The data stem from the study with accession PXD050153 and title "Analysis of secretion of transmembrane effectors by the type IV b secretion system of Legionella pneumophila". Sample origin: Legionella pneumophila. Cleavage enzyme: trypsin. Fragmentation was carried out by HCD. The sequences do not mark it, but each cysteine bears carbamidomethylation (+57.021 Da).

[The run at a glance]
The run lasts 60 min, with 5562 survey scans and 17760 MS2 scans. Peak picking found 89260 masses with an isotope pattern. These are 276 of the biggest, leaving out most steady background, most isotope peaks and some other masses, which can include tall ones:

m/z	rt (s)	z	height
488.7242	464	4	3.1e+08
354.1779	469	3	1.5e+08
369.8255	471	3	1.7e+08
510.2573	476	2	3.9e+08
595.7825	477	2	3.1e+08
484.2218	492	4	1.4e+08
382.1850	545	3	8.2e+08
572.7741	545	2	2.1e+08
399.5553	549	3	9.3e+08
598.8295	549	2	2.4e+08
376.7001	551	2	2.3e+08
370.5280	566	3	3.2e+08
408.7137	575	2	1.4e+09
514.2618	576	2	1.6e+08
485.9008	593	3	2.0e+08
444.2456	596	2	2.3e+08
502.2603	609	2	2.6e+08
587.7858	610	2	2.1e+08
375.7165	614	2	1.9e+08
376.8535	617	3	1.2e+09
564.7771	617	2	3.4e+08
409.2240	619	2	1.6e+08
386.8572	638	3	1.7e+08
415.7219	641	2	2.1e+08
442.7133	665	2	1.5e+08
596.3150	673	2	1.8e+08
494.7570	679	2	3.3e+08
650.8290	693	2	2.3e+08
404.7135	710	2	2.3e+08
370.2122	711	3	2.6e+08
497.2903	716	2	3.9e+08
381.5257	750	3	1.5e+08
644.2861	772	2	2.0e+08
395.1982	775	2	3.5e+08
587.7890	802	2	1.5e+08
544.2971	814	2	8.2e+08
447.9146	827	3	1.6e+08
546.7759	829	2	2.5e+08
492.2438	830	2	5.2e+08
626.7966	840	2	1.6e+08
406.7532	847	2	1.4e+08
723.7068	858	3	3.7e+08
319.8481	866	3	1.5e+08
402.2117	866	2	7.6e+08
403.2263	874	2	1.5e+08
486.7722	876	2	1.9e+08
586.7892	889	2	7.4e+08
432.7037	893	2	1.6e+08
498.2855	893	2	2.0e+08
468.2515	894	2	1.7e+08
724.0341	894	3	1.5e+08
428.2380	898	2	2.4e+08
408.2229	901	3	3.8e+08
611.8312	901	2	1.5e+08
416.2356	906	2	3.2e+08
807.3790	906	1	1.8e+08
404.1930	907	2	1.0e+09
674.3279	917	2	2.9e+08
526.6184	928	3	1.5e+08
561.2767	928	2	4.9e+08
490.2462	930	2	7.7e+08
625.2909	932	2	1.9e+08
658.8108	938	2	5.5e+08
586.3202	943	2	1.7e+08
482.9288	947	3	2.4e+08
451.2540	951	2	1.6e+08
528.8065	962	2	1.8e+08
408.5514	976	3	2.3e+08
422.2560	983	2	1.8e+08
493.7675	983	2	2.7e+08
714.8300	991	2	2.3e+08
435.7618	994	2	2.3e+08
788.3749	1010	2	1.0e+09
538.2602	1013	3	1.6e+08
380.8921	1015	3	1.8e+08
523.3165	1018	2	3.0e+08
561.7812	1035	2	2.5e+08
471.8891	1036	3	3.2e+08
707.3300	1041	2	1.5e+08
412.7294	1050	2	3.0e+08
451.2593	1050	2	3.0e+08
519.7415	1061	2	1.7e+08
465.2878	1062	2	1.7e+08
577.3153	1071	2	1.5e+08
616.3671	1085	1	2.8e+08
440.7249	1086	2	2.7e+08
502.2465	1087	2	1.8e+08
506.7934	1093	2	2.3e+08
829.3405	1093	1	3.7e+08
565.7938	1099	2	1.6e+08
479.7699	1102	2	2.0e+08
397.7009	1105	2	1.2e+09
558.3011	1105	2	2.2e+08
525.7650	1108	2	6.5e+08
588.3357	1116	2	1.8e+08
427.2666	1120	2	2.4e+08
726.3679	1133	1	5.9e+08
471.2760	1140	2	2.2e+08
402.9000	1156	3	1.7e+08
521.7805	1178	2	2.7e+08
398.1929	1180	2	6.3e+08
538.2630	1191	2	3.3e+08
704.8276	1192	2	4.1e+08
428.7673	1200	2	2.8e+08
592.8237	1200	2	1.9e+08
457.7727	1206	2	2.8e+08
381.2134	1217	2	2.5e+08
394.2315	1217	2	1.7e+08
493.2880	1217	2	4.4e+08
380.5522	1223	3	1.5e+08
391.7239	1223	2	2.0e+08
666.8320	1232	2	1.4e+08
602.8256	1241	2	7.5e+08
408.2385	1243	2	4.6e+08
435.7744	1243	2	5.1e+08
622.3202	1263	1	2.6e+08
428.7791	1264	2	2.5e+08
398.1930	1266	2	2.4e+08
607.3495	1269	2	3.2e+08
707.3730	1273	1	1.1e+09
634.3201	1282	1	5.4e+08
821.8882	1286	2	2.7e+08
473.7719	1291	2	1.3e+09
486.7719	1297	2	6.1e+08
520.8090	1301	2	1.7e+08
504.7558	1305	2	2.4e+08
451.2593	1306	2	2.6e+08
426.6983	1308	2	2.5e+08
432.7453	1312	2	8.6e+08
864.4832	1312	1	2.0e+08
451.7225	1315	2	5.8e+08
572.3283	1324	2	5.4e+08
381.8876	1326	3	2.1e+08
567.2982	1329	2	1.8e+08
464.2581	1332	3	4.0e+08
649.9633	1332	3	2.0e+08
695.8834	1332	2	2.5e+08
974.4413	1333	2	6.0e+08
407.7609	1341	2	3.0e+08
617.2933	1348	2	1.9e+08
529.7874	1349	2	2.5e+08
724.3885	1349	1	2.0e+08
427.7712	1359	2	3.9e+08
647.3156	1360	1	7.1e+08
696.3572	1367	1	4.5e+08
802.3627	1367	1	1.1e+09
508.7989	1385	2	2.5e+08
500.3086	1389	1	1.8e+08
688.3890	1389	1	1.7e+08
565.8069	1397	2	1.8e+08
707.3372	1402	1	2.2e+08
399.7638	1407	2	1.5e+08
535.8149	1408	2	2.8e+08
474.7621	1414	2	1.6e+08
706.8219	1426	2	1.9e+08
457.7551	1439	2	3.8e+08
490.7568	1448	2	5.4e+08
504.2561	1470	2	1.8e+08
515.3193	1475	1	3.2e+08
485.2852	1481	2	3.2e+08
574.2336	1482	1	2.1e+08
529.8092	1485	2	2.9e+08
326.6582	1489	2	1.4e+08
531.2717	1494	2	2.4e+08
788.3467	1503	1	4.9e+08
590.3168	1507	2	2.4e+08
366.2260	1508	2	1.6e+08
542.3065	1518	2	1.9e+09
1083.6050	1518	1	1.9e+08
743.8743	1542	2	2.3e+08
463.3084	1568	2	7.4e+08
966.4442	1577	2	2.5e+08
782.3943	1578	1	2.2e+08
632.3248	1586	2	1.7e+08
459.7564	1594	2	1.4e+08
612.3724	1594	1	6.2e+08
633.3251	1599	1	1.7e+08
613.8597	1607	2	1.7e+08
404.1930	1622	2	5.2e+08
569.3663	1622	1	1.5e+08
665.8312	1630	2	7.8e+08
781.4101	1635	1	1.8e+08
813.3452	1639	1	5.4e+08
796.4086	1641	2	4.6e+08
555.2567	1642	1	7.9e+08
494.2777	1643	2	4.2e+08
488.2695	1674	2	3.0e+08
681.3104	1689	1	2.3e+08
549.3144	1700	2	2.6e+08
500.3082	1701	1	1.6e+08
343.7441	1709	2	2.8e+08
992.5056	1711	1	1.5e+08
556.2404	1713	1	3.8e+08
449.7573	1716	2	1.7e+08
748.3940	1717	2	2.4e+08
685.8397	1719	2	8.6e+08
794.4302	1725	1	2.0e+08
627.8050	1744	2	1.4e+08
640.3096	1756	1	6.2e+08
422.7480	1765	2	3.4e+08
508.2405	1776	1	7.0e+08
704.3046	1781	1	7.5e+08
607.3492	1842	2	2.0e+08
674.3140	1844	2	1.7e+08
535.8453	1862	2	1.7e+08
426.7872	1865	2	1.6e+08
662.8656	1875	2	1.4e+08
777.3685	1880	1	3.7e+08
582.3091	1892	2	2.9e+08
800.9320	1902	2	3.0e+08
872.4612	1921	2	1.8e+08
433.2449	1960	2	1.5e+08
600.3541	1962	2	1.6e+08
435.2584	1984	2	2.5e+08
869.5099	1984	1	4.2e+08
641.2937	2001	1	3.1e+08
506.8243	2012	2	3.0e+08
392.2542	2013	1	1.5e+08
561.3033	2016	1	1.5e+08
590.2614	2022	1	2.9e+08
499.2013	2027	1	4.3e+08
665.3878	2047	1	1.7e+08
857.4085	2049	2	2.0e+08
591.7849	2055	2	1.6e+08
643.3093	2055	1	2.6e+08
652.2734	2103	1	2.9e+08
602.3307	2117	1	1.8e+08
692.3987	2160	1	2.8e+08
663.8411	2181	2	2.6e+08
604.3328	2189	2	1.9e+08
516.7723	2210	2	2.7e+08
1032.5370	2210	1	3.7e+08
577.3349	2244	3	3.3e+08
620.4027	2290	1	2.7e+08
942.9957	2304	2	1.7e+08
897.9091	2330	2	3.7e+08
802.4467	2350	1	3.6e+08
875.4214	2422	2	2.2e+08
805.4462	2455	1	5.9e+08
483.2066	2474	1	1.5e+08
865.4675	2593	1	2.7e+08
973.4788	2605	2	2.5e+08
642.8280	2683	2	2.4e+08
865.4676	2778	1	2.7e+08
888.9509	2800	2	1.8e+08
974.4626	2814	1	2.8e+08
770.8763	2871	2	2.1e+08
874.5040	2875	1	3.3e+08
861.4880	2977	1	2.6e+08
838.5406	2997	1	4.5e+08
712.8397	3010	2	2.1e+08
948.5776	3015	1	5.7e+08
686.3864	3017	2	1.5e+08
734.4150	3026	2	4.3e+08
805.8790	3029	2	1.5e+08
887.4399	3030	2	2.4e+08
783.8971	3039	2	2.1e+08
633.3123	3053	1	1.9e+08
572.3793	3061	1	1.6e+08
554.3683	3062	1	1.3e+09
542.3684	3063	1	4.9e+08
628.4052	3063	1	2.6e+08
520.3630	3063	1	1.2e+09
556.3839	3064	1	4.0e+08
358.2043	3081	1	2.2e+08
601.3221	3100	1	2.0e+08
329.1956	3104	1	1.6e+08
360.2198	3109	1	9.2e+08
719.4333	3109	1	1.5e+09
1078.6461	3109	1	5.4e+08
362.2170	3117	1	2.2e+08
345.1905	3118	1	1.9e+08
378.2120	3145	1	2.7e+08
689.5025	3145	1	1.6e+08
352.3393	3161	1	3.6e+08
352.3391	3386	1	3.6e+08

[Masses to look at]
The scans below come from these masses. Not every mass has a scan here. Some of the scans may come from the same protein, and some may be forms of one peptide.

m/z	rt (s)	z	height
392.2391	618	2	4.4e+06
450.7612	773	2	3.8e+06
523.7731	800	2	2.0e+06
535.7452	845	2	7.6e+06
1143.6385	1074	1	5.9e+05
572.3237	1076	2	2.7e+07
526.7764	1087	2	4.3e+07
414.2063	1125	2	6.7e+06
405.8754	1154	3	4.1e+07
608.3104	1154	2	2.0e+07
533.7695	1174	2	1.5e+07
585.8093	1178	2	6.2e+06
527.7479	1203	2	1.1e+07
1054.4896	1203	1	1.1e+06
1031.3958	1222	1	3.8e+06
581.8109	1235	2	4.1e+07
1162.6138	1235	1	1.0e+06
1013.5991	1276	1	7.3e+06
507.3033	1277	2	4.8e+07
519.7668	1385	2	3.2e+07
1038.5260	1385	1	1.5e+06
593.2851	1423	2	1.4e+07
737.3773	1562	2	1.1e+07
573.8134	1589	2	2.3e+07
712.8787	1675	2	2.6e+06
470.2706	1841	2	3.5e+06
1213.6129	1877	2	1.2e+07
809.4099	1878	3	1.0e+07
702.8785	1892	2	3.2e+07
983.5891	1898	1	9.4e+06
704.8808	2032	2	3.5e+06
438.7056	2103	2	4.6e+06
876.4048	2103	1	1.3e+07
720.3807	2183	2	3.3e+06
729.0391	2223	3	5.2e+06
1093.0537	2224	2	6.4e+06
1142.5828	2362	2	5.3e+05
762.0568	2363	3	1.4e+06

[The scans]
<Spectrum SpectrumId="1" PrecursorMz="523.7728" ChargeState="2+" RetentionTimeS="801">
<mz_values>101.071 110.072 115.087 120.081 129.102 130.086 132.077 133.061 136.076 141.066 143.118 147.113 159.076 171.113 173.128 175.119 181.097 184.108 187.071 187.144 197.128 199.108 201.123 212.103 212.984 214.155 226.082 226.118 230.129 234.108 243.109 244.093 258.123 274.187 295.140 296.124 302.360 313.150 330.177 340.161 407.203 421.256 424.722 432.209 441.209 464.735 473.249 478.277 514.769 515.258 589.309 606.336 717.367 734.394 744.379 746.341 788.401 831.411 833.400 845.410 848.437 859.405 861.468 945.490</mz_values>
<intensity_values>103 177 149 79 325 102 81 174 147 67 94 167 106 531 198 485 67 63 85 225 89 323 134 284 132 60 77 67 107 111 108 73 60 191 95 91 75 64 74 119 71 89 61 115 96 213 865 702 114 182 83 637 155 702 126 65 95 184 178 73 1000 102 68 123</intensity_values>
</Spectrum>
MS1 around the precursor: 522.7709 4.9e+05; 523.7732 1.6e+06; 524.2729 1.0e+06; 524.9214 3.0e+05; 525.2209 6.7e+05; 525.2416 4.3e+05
Sequence: TPNQQGFVR
ID confidence: 99%
Source protein: D-alanyl-D-alanine carboxypeptidase (dacB, A0A128MI71)
Marked peaks: 175.119 is y(1) +R, 274.187 is y(2) +V, 421.256 is y(3) +F, 478.277 is y(4) +G, 606.336 is y(5) +Q, 734.394 is y(6) +Q, 848.437 is y(7) +N, 424.722 is y(7)++, 945.490 is y(8) +P, 473.249 is y(8)++, 199.108 is b(2) +TP, 313.150 is b(3) +N, 441.209 is b(4) +Q, 589.309 is y(5)-NH3, 717.367 is y(6)-NH3, 831.411 is y(7)-NH3, 464.735 is y(8)-NH3++, 181.097 is b(2)-H2O, 295.140 is b(3)-H2O, 296.124 is b(3)-NH3, 171.113 is a(2), 514.769 is parent-H2O++, 515.258 is parent-NH3++, 184.108 is internal PN-CO, 212.103 is internal PN, 243.109 is internal NQ, 340.161 is internal PNQ, 101.071 is immonium Q, 120.081 is immonium F

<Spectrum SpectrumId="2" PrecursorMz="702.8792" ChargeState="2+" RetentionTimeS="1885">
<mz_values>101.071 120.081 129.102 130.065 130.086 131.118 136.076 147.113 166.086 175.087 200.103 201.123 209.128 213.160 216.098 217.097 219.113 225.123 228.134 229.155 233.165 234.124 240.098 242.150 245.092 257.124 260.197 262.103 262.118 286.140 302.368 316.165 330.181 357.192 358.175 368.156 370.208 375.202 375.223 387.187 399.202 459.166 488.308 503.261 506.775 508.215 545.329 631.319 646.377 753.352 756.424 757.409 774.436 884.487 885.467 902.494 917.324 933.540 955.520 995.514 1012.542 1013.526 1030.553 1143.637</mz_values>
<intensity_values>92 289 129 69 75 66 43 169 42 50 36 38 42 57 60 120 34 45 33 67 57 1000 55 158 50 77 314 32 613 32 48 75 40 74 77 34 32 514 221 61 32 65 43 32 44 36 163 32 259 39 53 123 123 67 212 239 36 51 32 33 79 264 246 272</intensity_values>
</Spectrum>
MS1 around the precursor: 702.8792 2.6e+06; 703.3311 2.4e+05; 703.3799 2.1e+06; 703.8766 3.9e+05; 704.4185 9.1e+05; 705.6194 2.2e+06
Sequence: NFLQQQTGIDLK
ID confidence: 99%
Source protein: D-alanyl-D-alanine carboxypeptidase (dacB, A0A128MI71)
Marked peaks: 147.113 is y(1) +K, 260.197 is y(2) +L, 375.223 is y(3) +D, 488.308 is y(4) +I, 545.329 is y(5) +G, 646.377 is y(6) +T, 774.436 is y(7) +Q, 902.494 is y(8) +Q, 1030.553 is y(9) +Q, 1143.637 is y(10) +L, 262.118 is b(2) +NF, 375.202 is b(3) +L, 503.261 is b(4) +Q, 631.319 is b(5) +Q, 129.102 is y(1)-H2O, 130.086 is y(1)-NH3, 756.424 is y(7)-H2O, 757.409 is y(7)-NH3, 884.487 is y(8)-H2O, 885.467 is y(8)-NH3, 1012.542 is y(9)-H2O, 1013.526 is y(9)-NH3, 506.775 is y(9)-H2O++, 245.092 is b(2)-NH3, 357.192 is b(3)-H2O, 358.175 is b(3)-NH3, 234.124 is a(2), 242.150 is internal LQ, 257.124 is internal QQ, 286.140 is internal GID, 370.208 is internal LQQ, 387.187 is internal TGID, 101.071 is immonium Q, 120.081 is immonium F

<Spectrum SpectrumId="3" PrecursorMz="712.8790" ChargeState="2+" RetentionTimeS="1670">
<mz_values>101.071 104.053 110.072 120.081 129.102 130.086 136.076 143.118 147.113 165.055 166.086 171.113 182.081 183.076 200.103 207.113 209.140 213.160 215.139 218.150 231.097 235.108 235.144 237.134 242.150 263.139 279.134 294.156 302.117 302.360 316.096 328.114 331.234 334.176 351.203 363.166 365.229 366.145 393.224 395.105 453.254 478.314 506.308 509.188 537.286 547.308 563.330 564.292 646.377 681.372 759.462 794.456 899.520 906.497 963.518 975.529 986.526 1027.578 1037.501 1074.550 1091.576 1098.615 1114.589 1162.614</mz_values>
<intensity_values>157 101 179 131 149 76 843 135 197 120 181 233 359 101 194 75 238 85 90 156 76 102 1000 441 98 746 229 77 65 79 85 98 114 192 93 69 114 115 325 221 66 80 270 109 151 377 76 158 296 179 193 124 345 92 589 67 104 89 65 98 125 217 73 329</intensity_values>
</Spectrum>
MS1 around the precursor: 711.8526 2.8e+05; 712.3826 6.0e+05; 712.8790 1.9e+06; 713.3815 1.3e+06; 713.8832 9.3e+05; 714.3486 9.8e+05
Sequence: VYAQGM(ox)IVSELAK
ID confidence: 99%
Source protein: D-alanyl-D-alanine carboxypeptidase (dacB, A0A128MI71)
Marked peaks: 147.113 is y(1) +K, 218.150 is y(2) +A, 331.234 is y(3) +L, 547.308 is y(5) +SE, 646.377 is y(6) +V, 759.462 is y(7) +I, 906.497 is y(8) +M(ox), 963.518 is y(9) +G, 1091.576 is y(10) +Q, 1162.614 is y(11) +A, 263.139 is b(2) +VY, 334.176 is b(3) +A, 129.102 is y(1)-H2O, 130.086 is y(1)-NH3, 899.520 is y(9)-CH4SO, 1027.578 is y(10)-CH4SO, 1074.550 is y(10)-NH3, 537.286 is y(10)-H2O++, 1098.615 is y(11)-CH4SO, 235.144 is a(2), 200.103 is internal AQ, 207.113 is internal YA-CO, 213.160 is internal IV, 235.108 is internal YA, 363.166 is internal YAQ, 101.071 is immonium Q, 104.053 is immonium M, 136.076 is immonium Y

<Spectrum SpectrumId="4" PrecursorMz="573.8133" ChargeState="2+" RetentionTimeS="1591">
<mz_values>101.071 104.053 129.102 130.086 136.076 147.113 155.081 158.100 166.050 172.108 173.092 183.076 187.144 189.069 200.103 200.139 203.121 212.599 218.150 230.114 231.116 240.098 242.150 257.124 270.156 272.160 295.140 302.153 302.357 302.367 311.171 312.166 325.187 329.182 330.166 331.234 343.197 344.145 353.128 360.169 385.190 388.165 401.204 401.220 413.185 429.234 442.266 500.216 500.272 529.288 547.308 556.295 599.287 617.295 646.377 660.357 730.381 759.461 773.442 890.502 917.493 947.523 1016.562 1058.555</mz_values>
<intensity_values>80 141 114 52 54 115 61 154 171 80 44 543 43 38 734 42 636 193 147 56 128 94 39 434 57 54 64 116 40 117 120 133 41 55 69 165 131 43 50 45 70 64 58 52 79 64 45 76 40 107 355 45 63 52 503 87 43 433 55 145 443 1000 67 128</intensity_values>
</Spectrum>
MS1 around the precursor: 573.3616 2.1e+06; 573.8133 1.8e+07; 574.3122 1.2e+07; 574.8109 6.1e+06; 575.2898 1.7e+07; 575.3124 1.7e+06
Compared with scan 3, the neutral mass is about 278.13 Da lighter. Shared peaks include that scan's y(1), y(2), y(3), y(5), y(6) and y(7).
Sequence: AQGMIVSELAK
ID confidence: 99%
Source protein: D-alanyl-D-alanine carboxypeptidase (dacB, A0A128MI71)
Marked peaks: 147.113 is y(1) +K, 218.150 is y(2) +A, 331.234 is y(3) +L, 547.308 is y(5) +SE, 646.377 is y(6) +V, 759.461 is y(7) +I, 890.502 is y(8) +M, 947.523 is y(9) +G, 200.103 is b(2) +AQ, 257.124 is b(3) +G, 388.165 is b(4) +M, 129.102 is y(1)-H2O, 130.086 is y(1)-NH3, 200.139 is y(2)-H2O, 442.266 is y(4)-H2O, 1058.555 is y(10)-NH3, 183.076 is b(2)-NH3, 240.098 is b(3)-NH3, 172.108 is a(2), 360.169 is a(4), 189.069 is internal GM, 302.153 is internal GMI, 330.166 is internal SEL, 401.204 is internal SELA, 401.220 is internal GMIV, 429.234 is internal IVSE, 101.071 is immonium Q, 104.053 is immonium M

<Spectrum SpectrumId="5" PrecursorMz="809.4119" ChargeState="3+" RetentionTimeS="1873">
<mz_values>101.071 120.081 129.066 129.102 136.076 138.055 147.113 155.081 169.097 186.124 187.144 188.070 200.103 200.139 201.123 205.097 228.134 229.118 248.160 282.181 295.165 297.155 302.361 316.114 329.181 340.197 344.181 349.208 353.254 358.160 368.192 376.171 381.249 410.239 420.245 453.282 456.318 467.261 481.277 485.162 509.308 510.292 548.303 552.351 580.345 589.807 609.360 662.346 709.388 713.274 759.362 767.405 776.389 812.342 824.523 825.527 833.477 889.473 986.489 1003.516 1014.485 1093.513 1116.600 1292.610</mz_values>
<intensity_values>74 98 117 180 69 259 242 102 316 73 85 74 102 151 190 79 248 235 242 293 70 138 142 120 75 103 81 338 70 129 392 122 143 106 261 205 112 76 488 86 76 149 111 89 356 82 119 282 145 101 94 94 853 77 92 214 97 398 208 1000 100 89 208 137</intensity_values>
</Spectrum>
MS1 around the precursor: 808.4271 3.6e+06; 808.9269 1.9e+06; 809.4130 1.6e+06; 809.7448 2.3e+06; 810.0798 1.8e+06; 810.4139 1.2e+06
Sequence: AGAPAIVEVDDGGGTINLNNQATTK
ID confidence: 99%
Source protein: D-alanyl-D-alanine carboxypeptidase (dacB, A0A128MI71)
Marked peaks: 147.113 is y(1) +K, 248.160 is y(2) +T, 349.208 is y(3) +T, 420.245 is y(4) +A, 548.303 is y(5) +Q, 662.346 is y(6) +N, 776.389 is y(7) +N, 889.473 is y(8) +L, 1003.516 is y(9) +N, 1116.600 is y(10) +I, 129.066 is b(2) +AG, 200.103 is b(3) +A, 297.155 is b(4) +P, 368.192 is b(5) +A, 481.277 is b(6) +I, 580.345 is b(7) +V, 709.388 is b(8) +E, 129.102 is y(1)-H2O, 759.362 is y(7)-NH3, 986.489 is y(9)-NH3, 1292.610 is b(15)-H2O, 101.071 is a(2), 340.197 is a(5), 453.282 is a(6), 552.351 is a(7), 169.097 is internal AP, 200.139 is internal IN-CO, 201.123 is internal VE-CO, 228.134 is internal IN, 229.118 is internal VE, 282.181 is internal PAI, 329.181 is internal TIN, 381.249 is internal PAIV, 510.292 is internal PAIVE, 609.360 is internal PAIVEV

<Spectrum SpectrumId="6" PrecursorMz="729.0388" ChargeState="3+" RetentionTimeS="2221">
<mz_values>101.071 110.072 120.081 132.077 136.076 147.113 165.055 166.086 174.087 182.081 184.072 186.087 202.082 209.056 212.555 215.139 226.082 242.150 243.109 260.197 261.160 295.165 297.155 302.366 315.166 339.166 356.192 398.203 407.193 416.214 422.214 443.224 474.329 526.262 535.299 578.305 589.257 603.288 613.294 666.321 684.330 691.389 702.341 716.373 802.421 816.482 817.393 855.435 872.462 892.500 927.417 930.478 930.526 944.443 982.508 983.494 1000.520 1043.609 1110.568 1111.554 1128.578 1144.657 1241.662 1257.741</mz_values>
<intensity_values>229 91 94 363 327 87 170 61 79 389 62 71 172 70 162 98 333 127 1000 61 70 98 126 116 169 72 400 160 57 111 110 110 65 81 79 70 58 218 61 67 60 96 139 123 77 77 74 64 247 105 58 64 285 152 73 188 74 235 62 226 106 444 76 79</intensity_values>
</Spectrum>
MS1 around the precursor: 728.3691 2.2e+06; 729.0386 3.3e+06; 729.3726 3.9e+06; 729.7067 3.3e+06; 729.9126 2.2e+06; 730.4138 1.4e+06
Sequence: NQLSTSANQLQQGVLHGNLY
ID confidence: 99%
Source protein: D-alanyl-D-alanine carboxypeptidase (dacB, A0A128MI71)
Marked peaks: 182.081 is y(1) +Y, 295.165 is y(2) +L, 603.288 is y(5) +HGN, 716.373 is y(6) +L, 872.462 is y(8) +GV, 1000.520 is y(9) +Q, 1128.578 is y(10) +Q, 1241.662 is y(11) +L, 243.109 is b(2) +NQ, 356.192 is b(3) +L, 443.224 is b(4) +S, 702.341 is b(7) +TSA, 944.443 is b(9) +NQ, 855.435 is y(8)-NH3, 983.494 is y(9)-NH3, 1111.554 is y(10)-NH3, 226.082 is b(2)-NH3, 339.166 is b(3)-NH3, 526.262 is b(5)-H2O, 613.294 is b(6)-H2O, 684.330 is b(7)-H2O, 927.417 is b(9)-NH3, 186.087 is internal AN, 242.150 is internal QL, 422.214 is internal LHGN, 101.071 is immonium Q, 110.072 is immonium H, 136.076 is immonium Y

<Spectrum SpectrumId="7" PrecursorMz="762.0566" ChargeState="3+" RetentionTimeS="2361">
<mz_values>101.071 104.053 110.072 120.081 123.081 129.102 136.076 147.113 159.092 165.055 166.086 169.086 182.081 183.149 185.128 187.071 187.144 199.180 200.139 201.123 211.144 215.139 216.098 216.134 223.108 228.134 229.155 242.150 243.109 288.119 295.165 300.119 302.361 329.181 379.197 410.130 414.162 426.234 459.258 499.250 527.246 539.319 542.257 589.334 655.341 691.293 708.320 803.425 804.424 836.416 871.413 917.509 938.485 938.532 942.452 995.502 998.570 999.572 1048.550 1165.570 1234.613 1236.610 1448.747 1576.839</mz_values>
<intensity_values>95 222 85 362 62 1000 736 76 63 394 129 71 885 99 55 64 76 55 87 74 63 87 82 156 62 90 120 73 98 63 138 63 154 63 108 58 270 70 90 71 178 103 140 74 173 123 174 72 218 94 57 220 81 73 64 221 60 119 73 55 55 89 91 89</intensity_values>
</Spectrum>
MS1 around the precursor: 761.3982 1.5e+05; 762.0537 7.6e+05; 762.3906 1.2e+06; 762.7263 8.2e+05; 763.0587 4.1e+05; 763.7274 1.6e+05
Sequence: YSKPISQLMADTLKPSDNLY
ID confidence: 99%
Source protein: D-alanyl-D-alanine carboxypeptidase (dacB, A0A128MI71)
Marked peaks: 182.081 is y(1) +Y, 295.165 is y(2) +L, 708.320 is y(6), 836.416 is y(7) +K, 1165.570 is y(10) +DTL, 1236.610 is y(11) +A, 379.197 is b(3) +YSK, 589.334 is b(5) +PI, 804.424 is b(7) +SQ, 917.509 is b(8) +L, 459.258 is b(8)++, 1048.550 is b(9) +M, 1234.613 is b(11) +AD, 1448.747 is b(13) +TL, 1576.839 is b(14) +K, 938.485 is b(17)++ +PSD, 995.502 is b(18)++ +N, 691.293 is y(6)-NH3, 223.108 is a(2), 183.149 is internal PI-CO, 187.071 is internal AD, 187.144 is internal TL-CO, 200.139 is internal NL-CO, 201.123 is internal IS, 211.144 is internal PI, 215.139 is internal TL, 216.098 is internal SQ, 216.134 is internal SK, 228.134 is internal NL, 242.150 is internal QL, 288.119 is internal ADT, 300.119 is internal PSD, 329.181 is internal ISQ, 414.162 is internal PSDN, 426.234 is internal PISQ, 527.246 is internal PSDNL, 539.319 is internal PISQL, 101.071 is immonium Q, 104.053 is immonium M, 136.076 is immonium Y

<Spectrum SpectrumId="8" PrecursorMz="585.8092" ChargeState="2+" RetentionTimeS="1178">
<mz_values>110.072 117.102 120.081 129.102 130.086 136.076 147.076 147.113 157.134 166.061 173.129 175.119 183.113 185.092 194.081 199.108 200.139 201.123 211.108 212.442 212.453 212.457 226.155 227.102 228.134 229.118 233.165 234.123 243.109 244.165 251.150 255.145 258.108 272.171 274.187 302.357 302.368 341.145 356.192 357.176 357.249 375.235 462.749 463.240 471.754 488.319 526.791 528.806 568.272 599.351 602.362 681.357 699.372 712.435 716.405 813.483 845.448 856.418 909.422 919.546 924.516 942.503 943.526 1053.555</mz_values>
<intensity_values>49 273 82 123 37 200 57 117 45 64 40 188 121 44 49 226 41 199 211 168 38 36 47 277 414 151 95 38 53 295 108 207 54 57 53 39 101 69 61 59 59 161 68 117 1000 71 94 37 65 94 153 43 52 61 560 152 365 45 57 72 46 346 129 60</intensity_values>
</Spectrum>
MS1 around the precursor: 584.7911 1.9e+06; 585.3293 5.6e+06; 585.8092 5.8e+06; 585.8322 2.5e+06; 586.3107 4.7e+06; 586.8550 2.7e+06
Sequence: LDPENNLTVR
ID confidence: 99%
Source protein: D-alanyl-D-alanine carboxypeptidase (dacB, A0A128MI71)
Marked peaks: 175.119 is y(1) +R, 274.187 is y(2) +V, 375.235 is y(3) +T, 488.319 is y(4) +L, 602.362 is y(5) +N, 716.405 is y(6) +N, 845.448 is y(7) +E, 942.503 is y(8) +P, 471.754 is y(8)++, 229.118 is b(2) +LD, 699.372 is y(6)-NH3, 462.749 is y(8)-H2O++, 463.240 is y(8)-NH3++, 211.108 is b(2)-H2O, 201.123 is a(2), 199.108 is internal PE-CO, 200.139 is internal NL-CO, 227.102 is internal PE, 228.134 is internal NL, 341.145 is internal PEN, 568.272 is internal PENNL

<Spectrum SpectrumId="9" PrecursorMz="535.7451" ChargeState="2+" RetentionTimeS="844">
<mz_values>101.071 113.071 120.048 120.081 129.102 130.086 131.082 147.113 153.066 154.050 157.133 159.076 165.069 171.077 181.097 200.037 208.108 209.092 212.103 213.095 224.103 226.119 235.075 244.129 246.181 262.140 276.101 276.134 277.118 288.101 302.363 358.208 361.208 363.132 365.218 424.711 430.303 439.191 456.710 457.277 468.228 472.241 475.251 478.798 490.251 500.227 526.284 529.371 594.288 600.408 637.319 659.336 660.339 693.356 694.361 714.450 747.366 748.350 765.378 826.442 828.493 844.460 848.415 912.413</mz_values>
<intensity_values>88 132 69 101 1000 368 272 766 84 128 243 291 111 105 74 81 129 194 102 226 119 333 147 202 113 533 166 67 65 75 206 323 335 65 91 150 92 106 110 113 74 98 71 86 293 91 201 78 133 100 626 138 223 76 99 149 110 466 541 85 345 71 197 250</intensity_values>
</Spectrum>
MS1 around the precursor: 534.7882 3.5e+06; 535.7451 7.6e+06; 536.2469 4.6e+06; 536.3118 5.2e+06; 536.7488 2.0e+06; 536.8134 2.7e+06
Sequence: ASM(ox)QFEVDK
ID confidence: 99%
Source protein: D-alanyl-D-alanine carboxypeptidase (dacB, A0A128MI71)
Marked peaks: 147.113 is y(1) +K, 262.140 is y(2) +D, 361.208 is y(3) +V, 490.251 is y(4) +E, 637.319 is y(5) +F, 765.378 is y(6) +Q, 912.413 is y(7) +M(ox), 456.710 is y(7)++, 500.227 is y(8)++ +S, 159.076 is b(2) +AS, 129.102 is y(1)-H2O, 130.086 is y(1)-NH3, 244.129 is y(2)-H2O, 472.241 is y(4)-H2O, 747.366 is y(6)-H2O, 748.350 is y(6)-NH3, 848.415 is y(7)-CH4SO, 424.711 is y(7)-CH4SO++, 468.228 is y(8)-CH4SO++, 288.101 is b(3)-H2O, 131.082 is a(2), 235.075 is internal SM(ox), 276.101 is internal M(ox)Q, 276.134 is internal QF, 277.118 is internal FE, 363.132 is internal SM(ox)Q, 101.071 is immonium Q, 120.081 is immonium F

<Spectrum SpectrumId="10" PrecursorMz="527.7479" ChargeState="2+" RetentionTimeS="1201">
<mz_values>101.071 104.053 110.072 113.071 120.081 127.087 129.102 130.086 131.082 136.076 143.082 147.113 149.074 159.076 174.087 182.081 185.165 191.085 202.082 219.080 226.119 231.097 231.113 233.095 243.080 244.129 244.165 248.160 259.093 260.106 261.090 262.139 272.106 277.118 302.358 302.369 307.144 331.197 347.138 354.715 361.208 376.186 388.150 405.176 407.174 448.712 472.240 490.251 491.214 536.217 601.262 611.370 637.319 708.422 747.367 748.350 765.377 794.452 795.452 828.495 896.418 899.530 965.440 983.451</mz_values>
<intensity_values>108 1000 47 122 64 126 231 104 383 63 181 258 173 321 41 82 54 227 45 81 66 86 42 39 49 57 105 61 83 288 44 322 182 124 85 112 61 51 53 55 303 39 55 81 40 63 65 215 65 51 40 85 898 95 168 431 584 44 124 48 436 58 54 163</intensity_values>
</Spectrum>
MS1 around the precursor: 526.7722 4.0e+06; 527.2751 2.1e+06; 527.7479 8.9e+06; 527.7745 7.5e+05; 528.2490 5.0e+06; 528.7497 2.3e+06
Relative to scan 9, this peptide measures about 15.99 Da lighter. The peaks in common include that scan's b(2), y(1), y(2), y(3), y(4), y(5) and y(6). Moved by the same mass, divided by the ion's charge: scan 9's y(7) to 896.418, y(7)++ to 448.712.
Sequence: ASMQFEVDK
ID confidence: 99%
Source protein: D-alanyl-D-alanine carboxypeptidase (dacB, A0A128MI71)
Marked peaks: 147.113 is y(1) +K, 262.139 is y(2) +D, 361.208 is y(3) +V, 490.251 is y(4) +E, 637.319 is y(5) +F, 765.377 is y(6) +Q, 896.418 is y(7) +M, 448.712 is y(7)++, 983.451 is y(8) +S, 159.076 is b(2) +AS, 129.102 is y(1)-H2O, 130.086 is y(1)-NH3, 244.129 is y(2)-H2O, 472.240 is y(4)-H2O, 747.367 is y(6)-H2O, 748.350 is y(6)-NH3, 965.440 is y(8)-H2O, 272.106 is b(3)-H2O, 131.082 is a(2), 191.085 is internal SM-CO, 219.080 is internal SM, 260.106 is internal MQ, 277.118 is internal FE, 347.138 is internal SMQ, 376.186 is internal FEV, 405.176 is internal QFE, 407.174 is internal MQF, 491.214 is internal FEVD, 536.217 is internal MQFE, 101.071 is immonium Q, 104.053 is immonium M, 120.081 is immonium F

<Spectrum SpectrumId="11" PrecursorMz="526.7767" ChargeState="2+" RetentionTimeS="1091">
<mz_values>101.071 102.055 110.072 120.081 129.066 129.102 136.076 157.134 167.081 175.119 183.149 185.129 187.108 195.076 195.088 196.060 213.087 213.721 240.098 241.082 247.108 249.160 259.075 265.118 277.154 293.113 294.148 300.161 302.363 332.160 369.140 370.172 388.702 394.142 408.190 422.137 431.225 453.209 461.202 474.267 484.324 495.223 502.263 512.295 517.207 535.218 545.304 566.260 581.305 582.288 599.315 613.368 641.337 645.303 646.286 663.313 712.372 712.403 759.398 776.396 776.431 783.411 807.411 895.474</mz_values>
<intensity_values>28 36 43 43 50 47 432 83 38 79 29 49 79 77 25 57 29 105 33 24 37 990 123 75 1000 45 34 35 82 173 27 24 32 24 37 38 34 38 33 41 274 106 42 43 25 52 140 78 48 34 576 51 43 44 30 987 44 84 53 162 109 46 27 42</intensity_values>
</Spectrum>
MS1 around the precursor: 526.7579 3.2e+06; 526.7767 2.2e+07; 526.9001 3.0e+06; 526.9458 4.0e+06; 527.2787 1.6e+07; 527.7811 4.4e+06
Sequence: LYIPASNM(ox)K
ID confidence: 99%
Source protein: D-alanyl-D-alanine carboxypeptidase (dacB, A0A128MI71)
Marked peaks: 294.148 is y(2) +M(ox)K, 408.190 is y(3) +N, 495.223 is y(4) +S, 566.260 is y(5) +A, 663.313 is y(6) +P, 332.160 is y(6)++, 776.396 is y(7) +I, 388.702 is y(7)++, 277.154 is b(2) +LY, 759.398 is b(7), 129.102 is y(1)-H2O, 431.225 is y(4)-CH4SO, 502.263 is y(5)-CH4SO, 599.315 is y(6)-CH4SO, 645.303 is y(6)-H2O, 646.286 is y(6)-NH3, 300.161 is y(6)-CH4SO++, 712.403 is y(7)-CH4SO, 249.160 is a(2), 370.172 is internal PASN, 517.207 is internal PASNM(ox), 136.076 is immonium Y

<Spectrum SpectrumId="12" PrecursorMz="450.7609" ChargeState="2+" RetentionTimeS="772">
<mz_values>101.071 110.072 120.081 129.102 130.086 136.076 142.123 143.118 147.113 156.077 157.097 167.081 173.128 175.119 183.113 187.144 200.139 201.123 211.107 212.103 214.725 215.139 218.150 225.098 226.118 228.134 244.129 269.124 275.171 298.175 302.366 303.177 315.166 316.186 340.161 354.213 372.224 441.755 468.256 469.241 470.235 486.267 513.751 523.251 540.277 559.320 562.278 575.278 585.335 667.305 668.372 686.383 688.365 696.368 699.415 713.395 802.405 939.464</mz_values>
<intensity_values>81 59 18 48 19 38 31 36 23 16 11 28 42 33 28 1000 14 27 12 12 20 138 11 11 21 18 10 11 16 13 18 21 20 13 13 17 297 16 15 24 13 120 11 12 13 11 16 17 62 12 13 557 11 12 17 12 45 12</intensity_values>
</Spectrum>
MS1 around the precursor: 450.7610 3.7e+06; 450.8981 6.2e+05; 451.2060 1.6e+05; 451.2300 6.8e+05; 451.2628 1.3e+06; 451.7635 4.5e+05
Sequence: TITVNPGAK
ID confidence: 99%
Source protein: D-alanyl-D-alanine carboxypeptidase (dacB, A0A128MI71)
Marked peaks: 147.113 is y(1) +K, 218.150 is y(2) +A, 275.171 is y(3) +G, 372.224 is y(4) +P, 486.267 is y(5) +N, 585.335 is y(6) +V, 686.383 is y(7) +T, 215.139 is b(2) +TI, 316.186 is b(3) +T, 129.102 is y(1)-H2O, 130.086 is y(1)-NH3, 200.139 is y(2)-H2O, 201.123 is y(2)-NH3, 354.213 is y(4)-H2O, 469.241 is y(5)-NH3, 668.372 is y(7)-H2O, 298.175 is b(3)-H2O, 187.144 is a(2), 441.755 is parent-H2O++, 212.103 is internal NP, 226.118 is internal PGA, 269.124 is internal NPG, 315.166 is internal TVN, 340.161 is internal NPGA

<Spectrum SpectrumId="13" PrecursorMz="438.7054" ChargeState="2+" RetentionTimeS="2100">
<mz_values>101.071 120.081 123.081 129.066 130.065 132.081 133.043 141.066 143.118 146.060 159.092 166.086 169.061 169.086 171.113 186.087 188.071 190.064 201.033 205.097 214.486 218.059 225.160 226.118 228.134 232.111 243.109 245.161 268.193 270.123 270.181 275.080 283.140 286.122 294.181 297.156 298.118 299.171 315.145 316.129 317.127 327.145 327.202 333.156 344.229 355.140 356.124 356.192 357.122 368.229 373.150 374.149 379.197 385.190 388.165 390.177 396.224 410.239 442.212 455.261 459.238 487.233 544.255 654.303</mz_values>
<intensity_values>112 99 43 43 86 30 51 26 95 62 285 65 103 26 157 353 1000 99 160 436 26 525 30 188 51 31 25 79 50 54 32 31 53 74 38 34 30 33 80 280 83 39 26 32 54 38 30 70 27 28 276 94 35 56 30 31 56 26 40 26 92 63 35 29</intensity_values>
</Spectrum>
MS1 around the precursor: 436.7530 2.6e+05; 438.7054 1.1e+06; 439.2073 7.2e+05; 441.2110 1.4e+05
Sequence: GCVGLGQW
ID confidence: 99%
Source protein: D-alanyl-D-alanine carboxypeptidase (dacB, A0A128MI71)
Marked peaks: 205.097 is y(1) +W, 333.156 is y(2) +Q, 390.177 is y(3) +G, 218.059 is b(2) +GC, 317.127 is b(3) +V, 374.149 is b(4) +G, 487.233 is b(5) +L, 544.255 is b(6) +G, 315.145 is y(2)-H2O, 316.129 is y(2)-NH3, 373.150 is y(3)-NH3, 654.303 is b(7)-H2O, 190.064 is a(2), 459.238 is a(5), 228.134 is internal GLG, 270.181 is internal VGL, 299.171 is internal LGQ, 327.202 is internal VGLG, 356.192 is internal GLGQ, 101.071 is immonium Q, 133.043 is immonium C(cam), 159.092 is immonium W

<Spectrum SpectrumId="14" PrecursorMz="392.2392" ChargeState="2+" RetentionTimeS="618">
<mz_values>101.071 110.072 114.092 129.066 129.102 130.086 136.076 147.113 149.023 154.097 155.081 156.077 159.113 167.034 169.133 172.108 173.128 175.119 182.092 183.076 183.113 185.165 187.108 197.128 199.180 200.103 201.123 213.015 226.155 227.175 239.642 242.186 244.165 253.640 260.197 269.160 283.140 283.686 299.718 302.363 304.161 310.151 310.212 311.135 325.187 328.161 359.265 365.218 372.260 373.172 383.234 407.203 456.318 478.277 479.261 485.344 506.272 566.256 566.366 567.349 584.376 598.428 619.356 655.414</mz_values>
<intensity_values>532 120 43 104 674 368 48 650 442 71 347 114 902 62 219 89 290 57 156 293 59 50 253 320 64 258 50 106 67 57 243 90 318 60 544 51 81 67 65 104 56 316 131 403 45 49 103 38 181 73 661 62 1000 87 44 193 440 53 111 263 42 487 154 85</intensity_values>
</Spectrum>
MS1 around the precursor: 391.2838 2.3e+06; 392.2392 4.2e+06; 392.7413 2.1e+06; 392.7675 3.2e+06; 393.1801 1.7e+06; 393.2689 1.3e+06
Sequence: QAQPVIK
ID confidence: 99%
Source protein: D-alanyl-D-alanine carboxypeptidase (dacB, A0A128MI71)
Marked peaks: 147.113 is y(1) +K, 260.197 is y(2) +I, 359.265 is y(3) +V, 456.318 is y(4) +P, 584.376 is y(5) +Q, 655.414 is y(6) +A, 200.103 is b(2) +QA, 328.161 is b(3) +Q, 129.102 is y(1)-H2O, 130.086 is y(1)-NH3, 242.186 is y(2)-H2O, 567.349 is y(5)-NH3, 182.092 is b(2)-H2O, 183.076 is b(2)-NH3, 310.151 is b(3)-H2O, 311.135 is b(3)-NH3, 407.203 is b(4)-H2O, 506.272 is b(5)-H2O, 619.356 is b(6)-H2O, 101.071 is a(1), 172.108 is a(2), 383.234 is parent-H2O++, 169.133 is internal PV-CO, 197.128 is internal PV, 310.212 is internal PVI, 325.187 is internal QPV

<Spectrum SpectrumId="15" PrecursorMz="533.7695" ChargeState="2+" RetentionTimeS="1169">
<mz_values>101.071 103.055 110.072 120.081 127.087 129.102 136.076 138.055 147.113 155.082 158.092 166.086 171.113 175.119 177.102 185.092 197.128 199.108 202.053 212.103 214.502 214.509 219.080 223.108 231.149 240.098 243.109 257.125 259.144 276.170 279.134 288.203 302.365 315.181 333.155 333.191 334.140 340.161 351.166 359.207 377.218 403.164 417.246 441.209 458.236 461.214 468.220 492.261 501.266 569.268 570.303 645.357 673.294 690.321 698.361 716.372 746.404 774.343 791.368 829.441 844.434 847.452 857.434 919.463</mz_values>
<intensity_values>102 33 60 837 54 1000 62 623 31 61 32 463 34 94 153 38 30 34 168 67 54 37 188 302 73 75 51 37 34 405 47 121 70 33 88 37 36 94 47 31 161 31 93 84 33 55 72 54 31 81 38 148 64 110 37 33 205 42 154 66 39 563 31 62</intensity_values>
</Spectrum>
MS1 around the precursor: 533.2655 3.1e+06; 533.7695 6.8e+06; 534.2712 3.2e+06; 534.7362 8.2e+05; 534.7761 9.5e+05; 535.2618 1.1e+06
Sequence: FKTPNQQGF
ID confidence: 99%
Source protein: D-alanyl-D-alanine carboxypeptidase (dacB, A0A128MI71)
Marked peaks: 166.086 is y(1) +F, 223.108 is y(2) +G, 351.166 is y(3) +Q, 690.321 is y(6) +PNQ, 791.368 is y(7) +T, 919.463 is y(8) +K, 276.170 is b(2) +FK, 377.218 is b(3) +T, 716.372 is b(6) +PNQ, 844.434 is b(7) +Q, 333.155 is y(3)-H2O, 334.140 is y(3)-NH3, 461.214 is y(4)-H2O, 673.294 is y(6)-NH3, 774.343 is y(7)-NH3, 259.144 is b(2)-NH3, 359.207 is b(3)-H2O, 570.303 is b(5)-H2O, 698.361 is b(6)-H2O, 340.161 is internal PNQ, 441.209 is internal TPNQ, 468.220 is internal PNQQ, 101.071 is immonium Q, 120.081 is immonium F

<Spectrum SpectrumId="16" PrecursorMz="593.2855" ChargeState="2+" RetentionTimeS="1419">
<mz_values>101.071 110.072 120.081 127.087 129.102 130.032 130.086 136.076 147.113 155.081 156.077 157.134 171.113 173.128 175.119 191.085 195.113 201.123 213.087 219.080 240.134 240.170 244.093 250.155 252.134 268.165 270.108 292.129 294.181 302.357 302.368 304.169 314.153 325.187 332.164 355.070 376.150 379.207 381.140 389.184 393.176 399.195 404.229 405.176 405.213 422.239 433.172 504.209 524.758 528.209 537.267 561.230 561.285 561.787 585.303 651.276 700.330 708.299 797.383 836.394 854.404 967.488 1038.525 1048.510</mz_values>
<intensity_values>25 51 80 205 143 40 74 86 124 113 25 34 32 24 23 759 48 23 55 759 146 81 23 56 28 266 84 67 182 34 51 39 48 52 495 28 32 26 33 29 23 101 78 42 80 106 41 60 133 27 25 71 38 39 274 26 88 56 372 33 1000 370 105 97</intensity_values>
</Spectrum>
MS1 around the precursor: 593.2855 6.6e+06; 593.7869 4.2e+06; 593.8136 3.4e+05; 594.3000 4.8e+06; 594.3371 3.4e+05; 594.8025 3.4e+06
Sequence: M(ox)ALGPDYQFK
ID confidence: 99%
Source protein: D-alanyl-D-alanine carboxypeptidase (dacB, A0A128MI71)
Marked peaks: 147.113 is y(1) +K, 294.181 is y(2) +F, 422.239 is y(3) +Q, 585.303 is y(4) +Y, 700.330 is y(5) +D, 797.383 is y(6) +P, 399.195 is y(6)++, 854.404 is y(7) +G, 967.488 is y(8) +L, 1038.525 is y(9) +A, 219.080 is b(2) +M(ox)A, 332.164 is b(3) +L, 389.184 is b(4) +G, 129.102 is y(1)-H2O, 130.086 is y(1)-NH3, 404.229 is y(3)-H2O, 405.213 is y(3)-NH3, 836.394 is y(7)-H2O, 155.081 is b(2)-CH4SO, 268.165 is b(3)-CH4SO, 314.153 is b(3)-H2O, 325.187 is b(4)-CH4SO, 537.267 is b(6)-CH4SO, 191.085 is a(2), 304.169 is a(3), 561.285 is parent-CH4SO++, 171.113 is internal LG, 213.087 is internal PD, 270.108 is internal GPD, 292.129 is internal YQ, 376.150 is internal PDY, 433.172 is internal GPDY, 504.209 is internal PDYQ, 651.276 is internal PDYQF, 101.071 is immonium Q, 120.081 is immonium F, 136.076 is immonium Y, 561.787 is parent-CH4SO++ isotope

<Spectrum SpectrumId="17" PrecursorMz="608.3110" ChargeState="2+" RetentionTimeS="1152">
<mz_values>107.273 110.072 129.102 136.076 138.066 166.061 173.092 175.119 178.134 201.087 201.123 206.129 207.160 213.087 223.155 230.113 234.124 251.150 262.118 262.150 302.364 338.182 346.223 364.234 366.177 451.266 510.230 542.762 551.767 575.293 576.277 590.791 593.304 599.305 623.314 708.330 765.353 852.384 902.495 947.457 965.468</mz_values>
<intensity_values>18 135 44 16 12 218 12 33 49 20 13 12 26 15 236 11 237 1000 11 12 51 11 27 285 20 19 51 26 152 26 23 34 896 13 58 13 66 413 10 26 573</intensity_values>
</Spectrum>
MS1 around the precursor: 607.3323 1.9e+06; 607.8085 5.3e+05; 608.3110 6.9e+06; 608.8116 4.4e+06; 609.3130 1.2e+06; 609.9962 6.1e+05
Sequence: LHLSGDPSFSR
ID confidence: 99%
Source protein: D-alanyl-D-alanine carboxypeptidase (dacB, A0A128MI71)
Marked peaks: 175.119 is y(1) +R, 262.150 is y(2) +S, 593.304 is y(5) +PSF, 708.330 is y(6) +D, 765.353 is y(7) +G, 852.384 is y(8) +S, 965.468 is y(9) +L, 551.767 is y(10)++ +H, 251.150 is b(2) +LH, 364.234 is b(3) +L, 451.266 is b(4) +S, 623.314 is b(6) +GD, 575.293 is y(5)-H2O, 576.277 is y(5)-NH3, 947.457 is y(9)-H2O, 542.762 is y(10)-H2O++, 346.223 is b(3)-H2O, 223.155 is a(2), 599.305 is parent-H2O++, 201.123 is internal LS, 213.087 is internal DP, 338.182 is internal HLS, 110.072 is immonium H

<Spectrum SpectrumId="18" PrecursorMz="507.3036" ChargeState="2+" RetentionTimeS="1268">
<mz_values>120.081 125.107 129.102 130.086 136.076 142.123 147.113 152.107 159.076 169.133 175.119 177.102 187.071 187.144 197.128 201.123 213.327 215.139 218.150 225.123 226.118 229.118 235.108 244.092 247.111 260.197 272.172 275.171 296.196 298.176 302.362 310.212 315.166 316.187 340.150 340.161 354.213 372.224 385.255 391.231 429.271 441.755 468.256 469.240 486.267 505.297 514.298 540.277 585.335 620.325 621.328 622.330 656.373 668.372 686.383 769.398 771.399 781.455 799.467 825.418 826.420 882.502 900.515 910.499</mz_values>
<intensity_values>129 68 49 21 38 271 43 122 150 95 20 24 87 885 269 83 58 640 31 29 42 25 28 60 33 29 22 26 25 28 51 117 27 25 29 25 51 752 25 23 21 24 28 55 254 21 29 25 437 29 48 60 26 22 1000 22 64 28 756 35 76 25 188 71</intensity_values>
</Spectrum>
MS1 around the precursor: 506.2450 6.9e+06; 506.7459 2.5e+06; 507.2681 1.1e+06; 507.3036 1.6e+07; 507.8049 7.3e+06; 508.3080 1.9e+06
Relative to scan 12, the neutral mass is about 113.09 Da heavier. The peaks in common include that scan's y(1), y(2), y(3), y(4), y(5), y(6) and y(7). Shifted by that mass: scan 12's b(3) to 429.271 (b(4) here).
Sequence: LTITVNPGAK
ID confidence: 99%
Source protein: D-alanyl-D-alanine carboxypeptidase (dacB, A0A128MI71)
Marked peaks: 147.113 is y(1) +K, 218.150 is y(2) +A, 275.171 is y(3) +G, 372.224 is y(4) +P, 486.267 is y(5) +N, 585.335 is y(6) +V, 686.383 is y(7) +T, 799.467 is y(8) +I, 900.515 is y(9) +T, 215.139 is b(2) +LT, 429.271 is b(4) +IT, 129.102 is y(1)-H2O, 130.086 is y(1)-NH3, 201.123 is y(2)-NH3, 354.213 is y(4)-H2O, 469.240 is y(5)-NH3, 668.372 is y(7)-H2O, 781.455 is y(8)-H2O, 391.231 is y(8)-H2O++, 882.502 is y(9)-H2O, 441.755 is y(9)-H2O++, 197.128 is b(2)-H2O, 310.212 is b(3)-H2O, 187.144 is a(2), 226.118 is internal PGA, 298.176 is internal TIT-H2O, 315.166 is internal TVN, 316.187 is internal TIT, 340.161 is internal NPGA

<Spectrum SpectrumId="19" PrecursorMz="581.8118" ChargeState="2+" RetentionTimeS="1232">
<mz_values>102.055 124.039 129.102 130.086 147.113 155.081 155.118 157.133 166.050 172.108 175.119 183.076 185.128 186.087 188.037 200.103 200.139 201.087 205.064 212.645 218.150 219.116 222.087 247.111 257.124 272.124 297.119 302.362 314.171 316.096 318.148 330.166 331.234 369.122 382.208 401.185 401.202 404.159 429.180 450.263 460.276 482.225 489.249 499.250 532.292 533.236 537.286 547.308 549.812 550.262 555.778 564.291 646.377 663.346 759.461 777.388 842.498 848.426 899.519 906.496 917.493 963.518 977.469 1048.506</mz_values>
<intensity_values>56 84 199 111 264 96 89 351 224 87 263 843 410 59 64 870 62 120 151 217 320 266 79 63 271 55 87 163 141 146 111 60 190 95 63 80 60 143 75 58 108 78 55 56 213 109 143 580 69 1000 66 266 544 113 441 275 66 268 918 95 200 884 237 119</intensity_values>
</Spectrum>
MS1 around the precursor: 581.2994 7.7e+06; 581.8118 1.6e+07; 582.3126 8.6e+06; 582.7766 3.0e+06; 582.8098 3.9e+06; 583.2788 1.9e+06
Relative to scan 4, the neutral mass is about 16.00 Da heavier. Recurring here: that scan's b(2), b(3), y(1), y(2), y(3), y(5), y(6) and y(7). Moved by the same mass: scan 4's b(4) to 404.159, y(8) to 906.496, y(9) to 963.518.
Sequence: AQGM(ox)IVSELAK
ID confidence: 99%
Source protein: D-alanyl-D-alanine carboxypeptidase (dacB, A0A128MI71)
Marked peaks: 147.113 is y(1) +K, 218.150 is y(2) +A, 331.234 is y(3) +L, 460.276 is y(4) +E, 547.308 is y(5) +S, 646.377 is y(6) +V, 759.461 is y(7) +I, 906.496 is y(8) +M(ox), 963.518 is y(9) +G, 200.103 is b(2) +AQ, 257.124 is b(3) +G, 404.159 is b(4) +M(ox), 129.102 is y(1)-H2O, 130.086 is y(1)-NH3, 200.139 is y(2)-H2O, 842.498 is y(8)-CH4SO, 899.519 is y(9)-CH4SO, 537.286 is y(10)-H2O++, 183.076 is b(2)-NH3, 172.108 is a(2), 549.812 is parent-CH4SO++, 157.133 is internal LA-CO, 185.128 is internal LA, 186.087 is internal QG, 205.064 is internal GM(ox), 314.171 is internal ELA, 318.148 is internal GM(ox)I, 330.166 is internal SEL, 401.202 is internal SELA, 102.055 is immonium E

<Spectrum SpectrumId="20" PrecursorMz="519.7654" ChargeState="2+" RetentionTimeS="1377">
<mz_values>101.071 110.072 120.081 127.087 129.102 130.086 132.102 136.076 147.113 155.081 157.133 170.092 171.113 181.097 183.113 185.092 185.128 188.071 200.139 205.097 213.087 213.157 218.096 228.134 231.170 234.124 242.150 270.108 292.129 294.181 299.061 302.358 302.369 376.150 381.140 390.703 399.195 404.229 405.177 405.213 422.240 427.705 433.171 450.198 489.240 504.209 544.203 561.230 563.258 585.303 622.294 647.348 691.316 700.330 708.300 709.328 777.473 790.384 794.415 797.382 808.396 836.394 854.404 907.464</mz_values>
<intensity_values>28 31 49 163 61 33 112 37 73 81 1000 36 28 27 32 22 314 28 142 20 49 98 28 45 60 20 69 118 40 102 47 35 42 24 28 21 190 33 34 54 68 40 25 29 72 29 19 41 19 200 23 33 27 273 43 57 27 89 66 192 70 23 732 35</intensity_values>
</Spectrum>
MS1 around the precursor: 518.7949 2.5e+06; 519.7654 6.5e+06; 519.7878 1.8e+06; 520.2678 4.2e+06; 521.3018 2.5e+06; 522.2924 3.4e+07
Against scan 16, this peptide measures about 147.04 Da lighter. Shared peaks include scan 16's y(1), y(2), y(3), y(4), y(5), y(6), y(6)++ and y(7). Moved by the same mass: scan 16's b(3) to 185.128 (b(2) here), b(4) to 242.150 (b(3) here).
Sequence: ALGPDYQFK
ID confidence: 99%
Source protein: D-alanyl-D-alanine carboxypeptidase (dacB, A0A128MI71)
Marked peaks: 147.113 is y(1) +K, 294.181 is y(2) +F, 422.240 is y(3) +Q, 585.303 is y(4) +Y, 700.330 is y(5) +D, 797.382 is y(6) +P, 399.195 is y(6)++, 854.404 is y(7) +G, 427.705 is y(7)++, 185.128 is b(2) +AL, 242.150 is b(3) +G, 129.102 is y(1)-H2O, 130.086 is y(1)-NH3, 404.229 is y(3)-H2O, 405.213 is y(3)-NH3, 836.394 is y(7)-H2O, 157.133 is a(2), 127.087 is internal GP-CO, 155.081 is internal GP, 171.113 is internal LG, 185.092 is internal PD-CO, 213.087 is internal PD, 270.108 is internal GPD, 292.129 is internal YQ, 376.150 is internal PDY, 433.171 is internal GPDY, 504.209 is internal PDYQ, 101.071 is immonium Q, 120.081 is immonium F, 136.076 is immonium Y

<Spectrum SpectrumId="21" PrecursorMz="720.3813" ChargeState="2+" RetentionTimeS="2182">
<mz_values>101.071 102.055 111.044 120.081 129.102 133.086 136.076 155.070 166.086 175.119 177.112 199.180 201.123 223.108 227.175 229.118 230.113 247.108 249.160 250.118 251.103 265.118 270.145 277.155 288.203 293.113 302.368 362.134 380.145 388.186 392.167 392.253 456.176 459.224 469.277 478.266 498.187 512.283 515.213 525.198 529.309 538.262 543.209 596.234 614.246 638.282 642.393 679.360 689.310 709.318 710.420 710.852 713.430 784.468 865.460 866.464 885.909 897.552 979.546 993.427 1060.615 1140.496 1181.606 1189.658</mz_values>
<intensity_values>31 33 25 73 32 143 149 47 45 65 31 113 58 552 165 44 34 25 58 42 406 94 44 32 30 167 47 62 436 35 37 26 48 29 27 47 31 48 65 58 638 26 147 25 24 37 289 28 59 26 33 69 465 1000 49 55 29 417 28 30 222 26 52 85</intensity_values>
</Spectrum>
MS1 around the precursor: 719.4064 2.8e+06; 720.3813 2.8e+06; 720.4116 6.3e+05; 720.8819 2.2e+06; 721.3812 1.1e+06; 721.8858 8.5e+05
Sequence: SYEYIAALPISGR
ID confidence: 99%
Source protein: D-alanyl-D-alanine carboxypeptidase (dacB, A0A128MI71)
Marked peaks: 175.119 is y(1) +R, 529.309 is y(5), 642.393 is y(6) +L, 713.430 is y(7) +A, 784.468 is y(8) +A, 897.552 is y(9) +I, 1060.615 is y(10) +Y, 1189.658 is y(11) +E, 251.103 is b(2) +SY, 380.145 is b(3) +E, 543.209 is b(4) +Y, 512.283 is y(5)-NH3, 362.134 is b(3)-H2O, 525.198 is b(4)-H2O, 638.282 is b(5)-H2O, 709.318 is b(6)-H2O, 223.108 is a(2), 515.213 is a(4), 201.123 is internal IS, 249.160 is internal YI-CO, 265.118 is internal YE-CO, 277.155 is internal YI, 293.113 is internal YE, 456.176 is internal YEY, 102.055 is immonium E, 136.076 is immonium Y

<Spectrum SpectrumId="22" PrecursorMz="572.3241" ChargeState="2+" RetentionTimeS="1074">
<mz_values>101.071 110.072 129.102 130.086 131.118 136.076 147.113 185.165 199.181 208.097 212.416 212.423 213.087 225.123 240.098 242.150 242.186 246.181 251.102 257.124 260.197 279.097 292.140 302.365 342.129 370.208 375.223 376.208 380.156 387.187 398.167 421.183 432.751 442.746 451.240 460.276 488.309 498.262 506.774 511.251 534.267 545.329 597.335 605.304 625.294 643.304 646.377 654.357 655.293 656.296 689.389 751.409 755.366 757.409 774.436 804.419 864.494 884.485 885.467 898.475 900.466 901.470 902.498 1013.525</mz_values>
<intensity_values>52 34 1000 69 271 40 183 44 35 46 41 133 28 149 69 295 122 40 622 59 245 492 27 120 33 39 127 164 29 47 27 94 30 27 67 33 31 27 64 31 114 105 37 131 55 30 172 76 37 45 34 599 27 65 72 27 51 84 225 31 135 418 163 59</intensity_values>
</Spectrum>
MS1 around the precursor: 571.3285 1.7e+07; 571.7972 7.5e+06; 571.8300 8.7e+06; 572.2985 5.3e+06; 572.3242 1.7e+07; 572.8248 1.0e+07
Against scan 2, this peptide measures about 261.11 Da lighter. The peaks in common include scan 2's y(1), y(2), y(3), y(4), y(5), y(6), y(7) and y(8). Moved by the same mass: scan 2's b(4) to 242.150 (b(2) here), b(5) to 370.208 (b(3) here).
Sequence: LQQQTGIDLK
ID confidence: 99%
Source protein: D-alanyl-D-alanine carboxypeptidase (dacB, A0A128MI71)
Marked peaks: 147.113 is y(1) +K, 260.197 is y(2) +L, 375.223 is y(3) +D, 488.309 is y(4) +I, 545.329 is y(5) +G, 646.377 is y(6) +T, 774.436 is y(7) +Q, 902.498 is y(8) +Q, 242.150 is b(2) +LQ, 370.208 is b(3) +Q, 498.262 is b(4) +Q, 129.102 is y(1)-H2O, 130.086 is y(1)-NH3, 242.186 is y(2)-H2O, 757.409 is y(7)-NH3, 884.485 is y(8)-H2O, 885.467 is y(8)-NH3, 442.746 is y(8)-H2O++, 1013.525 is y(9)-NH3, 506.774 is y(9)-H2O++, 225.123 is b(2)-NH3, 751.409 is b(7)-H2O, 387.187 is internal TGID, 101.071 is immonium Q

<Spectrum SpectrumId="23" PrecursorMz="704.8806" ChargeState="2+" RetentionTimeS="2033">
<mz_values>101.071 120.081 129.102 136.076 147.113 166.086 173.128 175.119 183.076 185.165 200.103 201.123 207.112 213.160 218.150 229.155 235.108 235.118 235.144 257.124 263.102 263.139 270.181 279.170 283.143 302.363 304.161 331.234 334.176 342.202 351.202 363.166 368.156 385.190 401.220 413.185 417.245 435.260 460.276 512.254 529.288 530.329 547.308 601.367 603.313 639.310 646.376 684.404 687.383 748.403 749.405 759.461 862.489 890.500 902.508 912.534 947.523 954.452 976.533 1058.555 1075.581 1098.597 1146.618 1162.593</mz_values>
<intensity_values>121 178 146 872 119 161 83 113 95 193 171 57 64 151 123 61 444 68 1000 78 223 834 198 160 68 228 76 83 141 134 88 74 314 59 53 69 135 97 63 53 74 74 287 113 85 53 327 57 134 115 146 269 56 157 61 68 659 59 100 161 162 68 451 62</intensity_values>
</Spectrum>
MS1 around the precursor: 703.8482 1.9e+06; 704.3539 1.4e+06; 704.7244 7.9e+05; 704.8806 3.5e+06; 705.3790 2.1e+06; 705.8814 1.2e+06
Compared with scan 3, this peptide measures about 16.00 Da lighter. The peaks in common include that scan's b(2), b(3), y(1), y(2), y(3), y(5), y(6) and y(7). Shifted by that mass: scan 3's y(8) to 890.500, y(9) to 947.523, y(10) to 1075.581, y(11) to 1146.618.
Sequence: VYAQGMIVSELAK
ID confidence: 99%
Source protein: D-alanyl-D-alanine carboxypeptidase (dacB, A0A128MI71)
Marked peaks: 147.113 is y(1) +K, 218.150 is y(2) +A, 331.234 is y(3) +L, 460.276 is y(4) +E, 547.308 is y(5) +S, 646.376 is y(6) +V, 759.461 is y(7) +I, 890.500 is y(8) +M, 947.523 is y(9) +G, 1075.581 is y(10) +Q, 1146.618 is y(11) +A, 263.139 is b(2) +VY, 334.176 is b(3) +A, 129.102 is y(1)-H2O, 201.123 is y(2)-NH3, 1058.555 is y(10)-NH3, 235.144 is a(2), 185.165 is internal IV-CO, 200.103 is internal AQ, 207.112 is internal YA-CO, 213.160 is internal IV, 235.108 is internal YA, 257.124 is internal AQG, 363.166 is internal YAQ, 401.220 is internal GMIV, 101.071 is immonium Q, 136.076 is immonium Y

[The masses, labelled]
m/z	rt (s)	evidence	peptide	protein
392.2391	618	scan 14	QAQPVIK	dacB
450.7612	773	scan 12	TITVNPGAK	dacB
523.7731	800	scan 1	TPNQQGFVR	dacB
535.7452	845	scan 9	ASM(ox)QFEVDK	dacB
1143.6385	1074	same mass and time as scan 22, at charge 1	LQQQTGIDLK	dacB
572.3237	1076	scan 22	LQQQTGIDLK	dacB
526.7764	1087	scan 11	LYIPASNM(ox)K	dacB
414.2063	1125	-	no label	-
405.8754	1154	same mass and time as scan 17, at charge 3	LHLSGDPSFSR	dacB
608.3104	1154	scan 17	LHLSGDPSFSR	dacB
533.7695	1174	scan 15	FKTPNQQGF	dacB
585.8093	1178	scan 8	LDPENNLTVR	dacB
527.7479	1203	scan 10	ASMQFEVDK	dacB
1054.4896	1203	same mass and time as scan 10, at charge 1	ASMQFEVDK	dacB
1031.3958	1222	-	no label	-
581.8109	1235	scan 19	AQGM(ox)IVSELAK	dacB
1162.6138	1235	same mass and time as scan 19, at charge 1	AQGM(ox)IVSELAK	dacB
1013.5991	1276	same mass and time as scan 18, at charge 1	LTITVNPGAK	dacB
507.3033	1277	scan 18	LTITVNPGAK	dacB
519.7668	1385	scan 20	ALGPDYQFK	dacB
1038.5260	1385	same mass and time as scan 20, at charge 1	ALGPDYQFK	dacB
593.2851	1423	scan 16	M(ox)ALGPDYQFK	dacB
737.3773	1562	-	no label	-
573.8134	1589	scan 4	AQGMIVSELAK	dacB
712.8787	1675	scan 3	VYAQGM(ox)IVSELAK	dacB
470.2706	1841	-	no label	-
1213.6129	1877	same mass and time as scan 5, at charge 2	AGAPAIVEVDDGGGTINLNNQATTK	dacB
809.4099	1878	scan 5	AGAPAIVEVDDGGGTINLNNQATTK	dacB
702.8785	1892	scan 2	NFLQQQTGIDLK	dacB
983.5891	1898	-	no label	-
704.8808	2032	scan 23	VYAQGMIVSELAK	dacB
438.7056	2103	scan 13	GCVGLGQW	dacB
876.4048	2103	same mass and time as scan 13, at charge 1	GCVGLGQW	dacB
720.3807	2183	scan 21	SYEYIAALPISGR	dacB
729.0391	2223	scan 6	NQLSTSANQLQQGVLHGNLY	dacB
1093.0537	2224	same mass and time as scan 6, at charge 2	NQLSTSANQLQQGVLHGNLY	dacB
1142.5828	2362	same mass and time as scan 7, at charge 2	YSKPISQLMADTLKPSDNLY	dacB
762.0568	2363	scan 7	YSKPISQLMADTLKPSDNLY	dacB

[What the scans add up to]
- Scans 1, 2, 3, 4, 5, 6, 7, 8, 9, 10, 11, 12, 13, 14, 15, 16, 17, 18, 19, 20, 21, 22 and 23: 20 peptides of D-alanyl-D-alanine carboxypeptidase (dacB, A0A128MI71). These scans cover residues 21-29, 61-69, 78-118, 179-213, 225-242, 255-267, 292-311, 332-350, 385-397 and 405-415 of its 597 residues.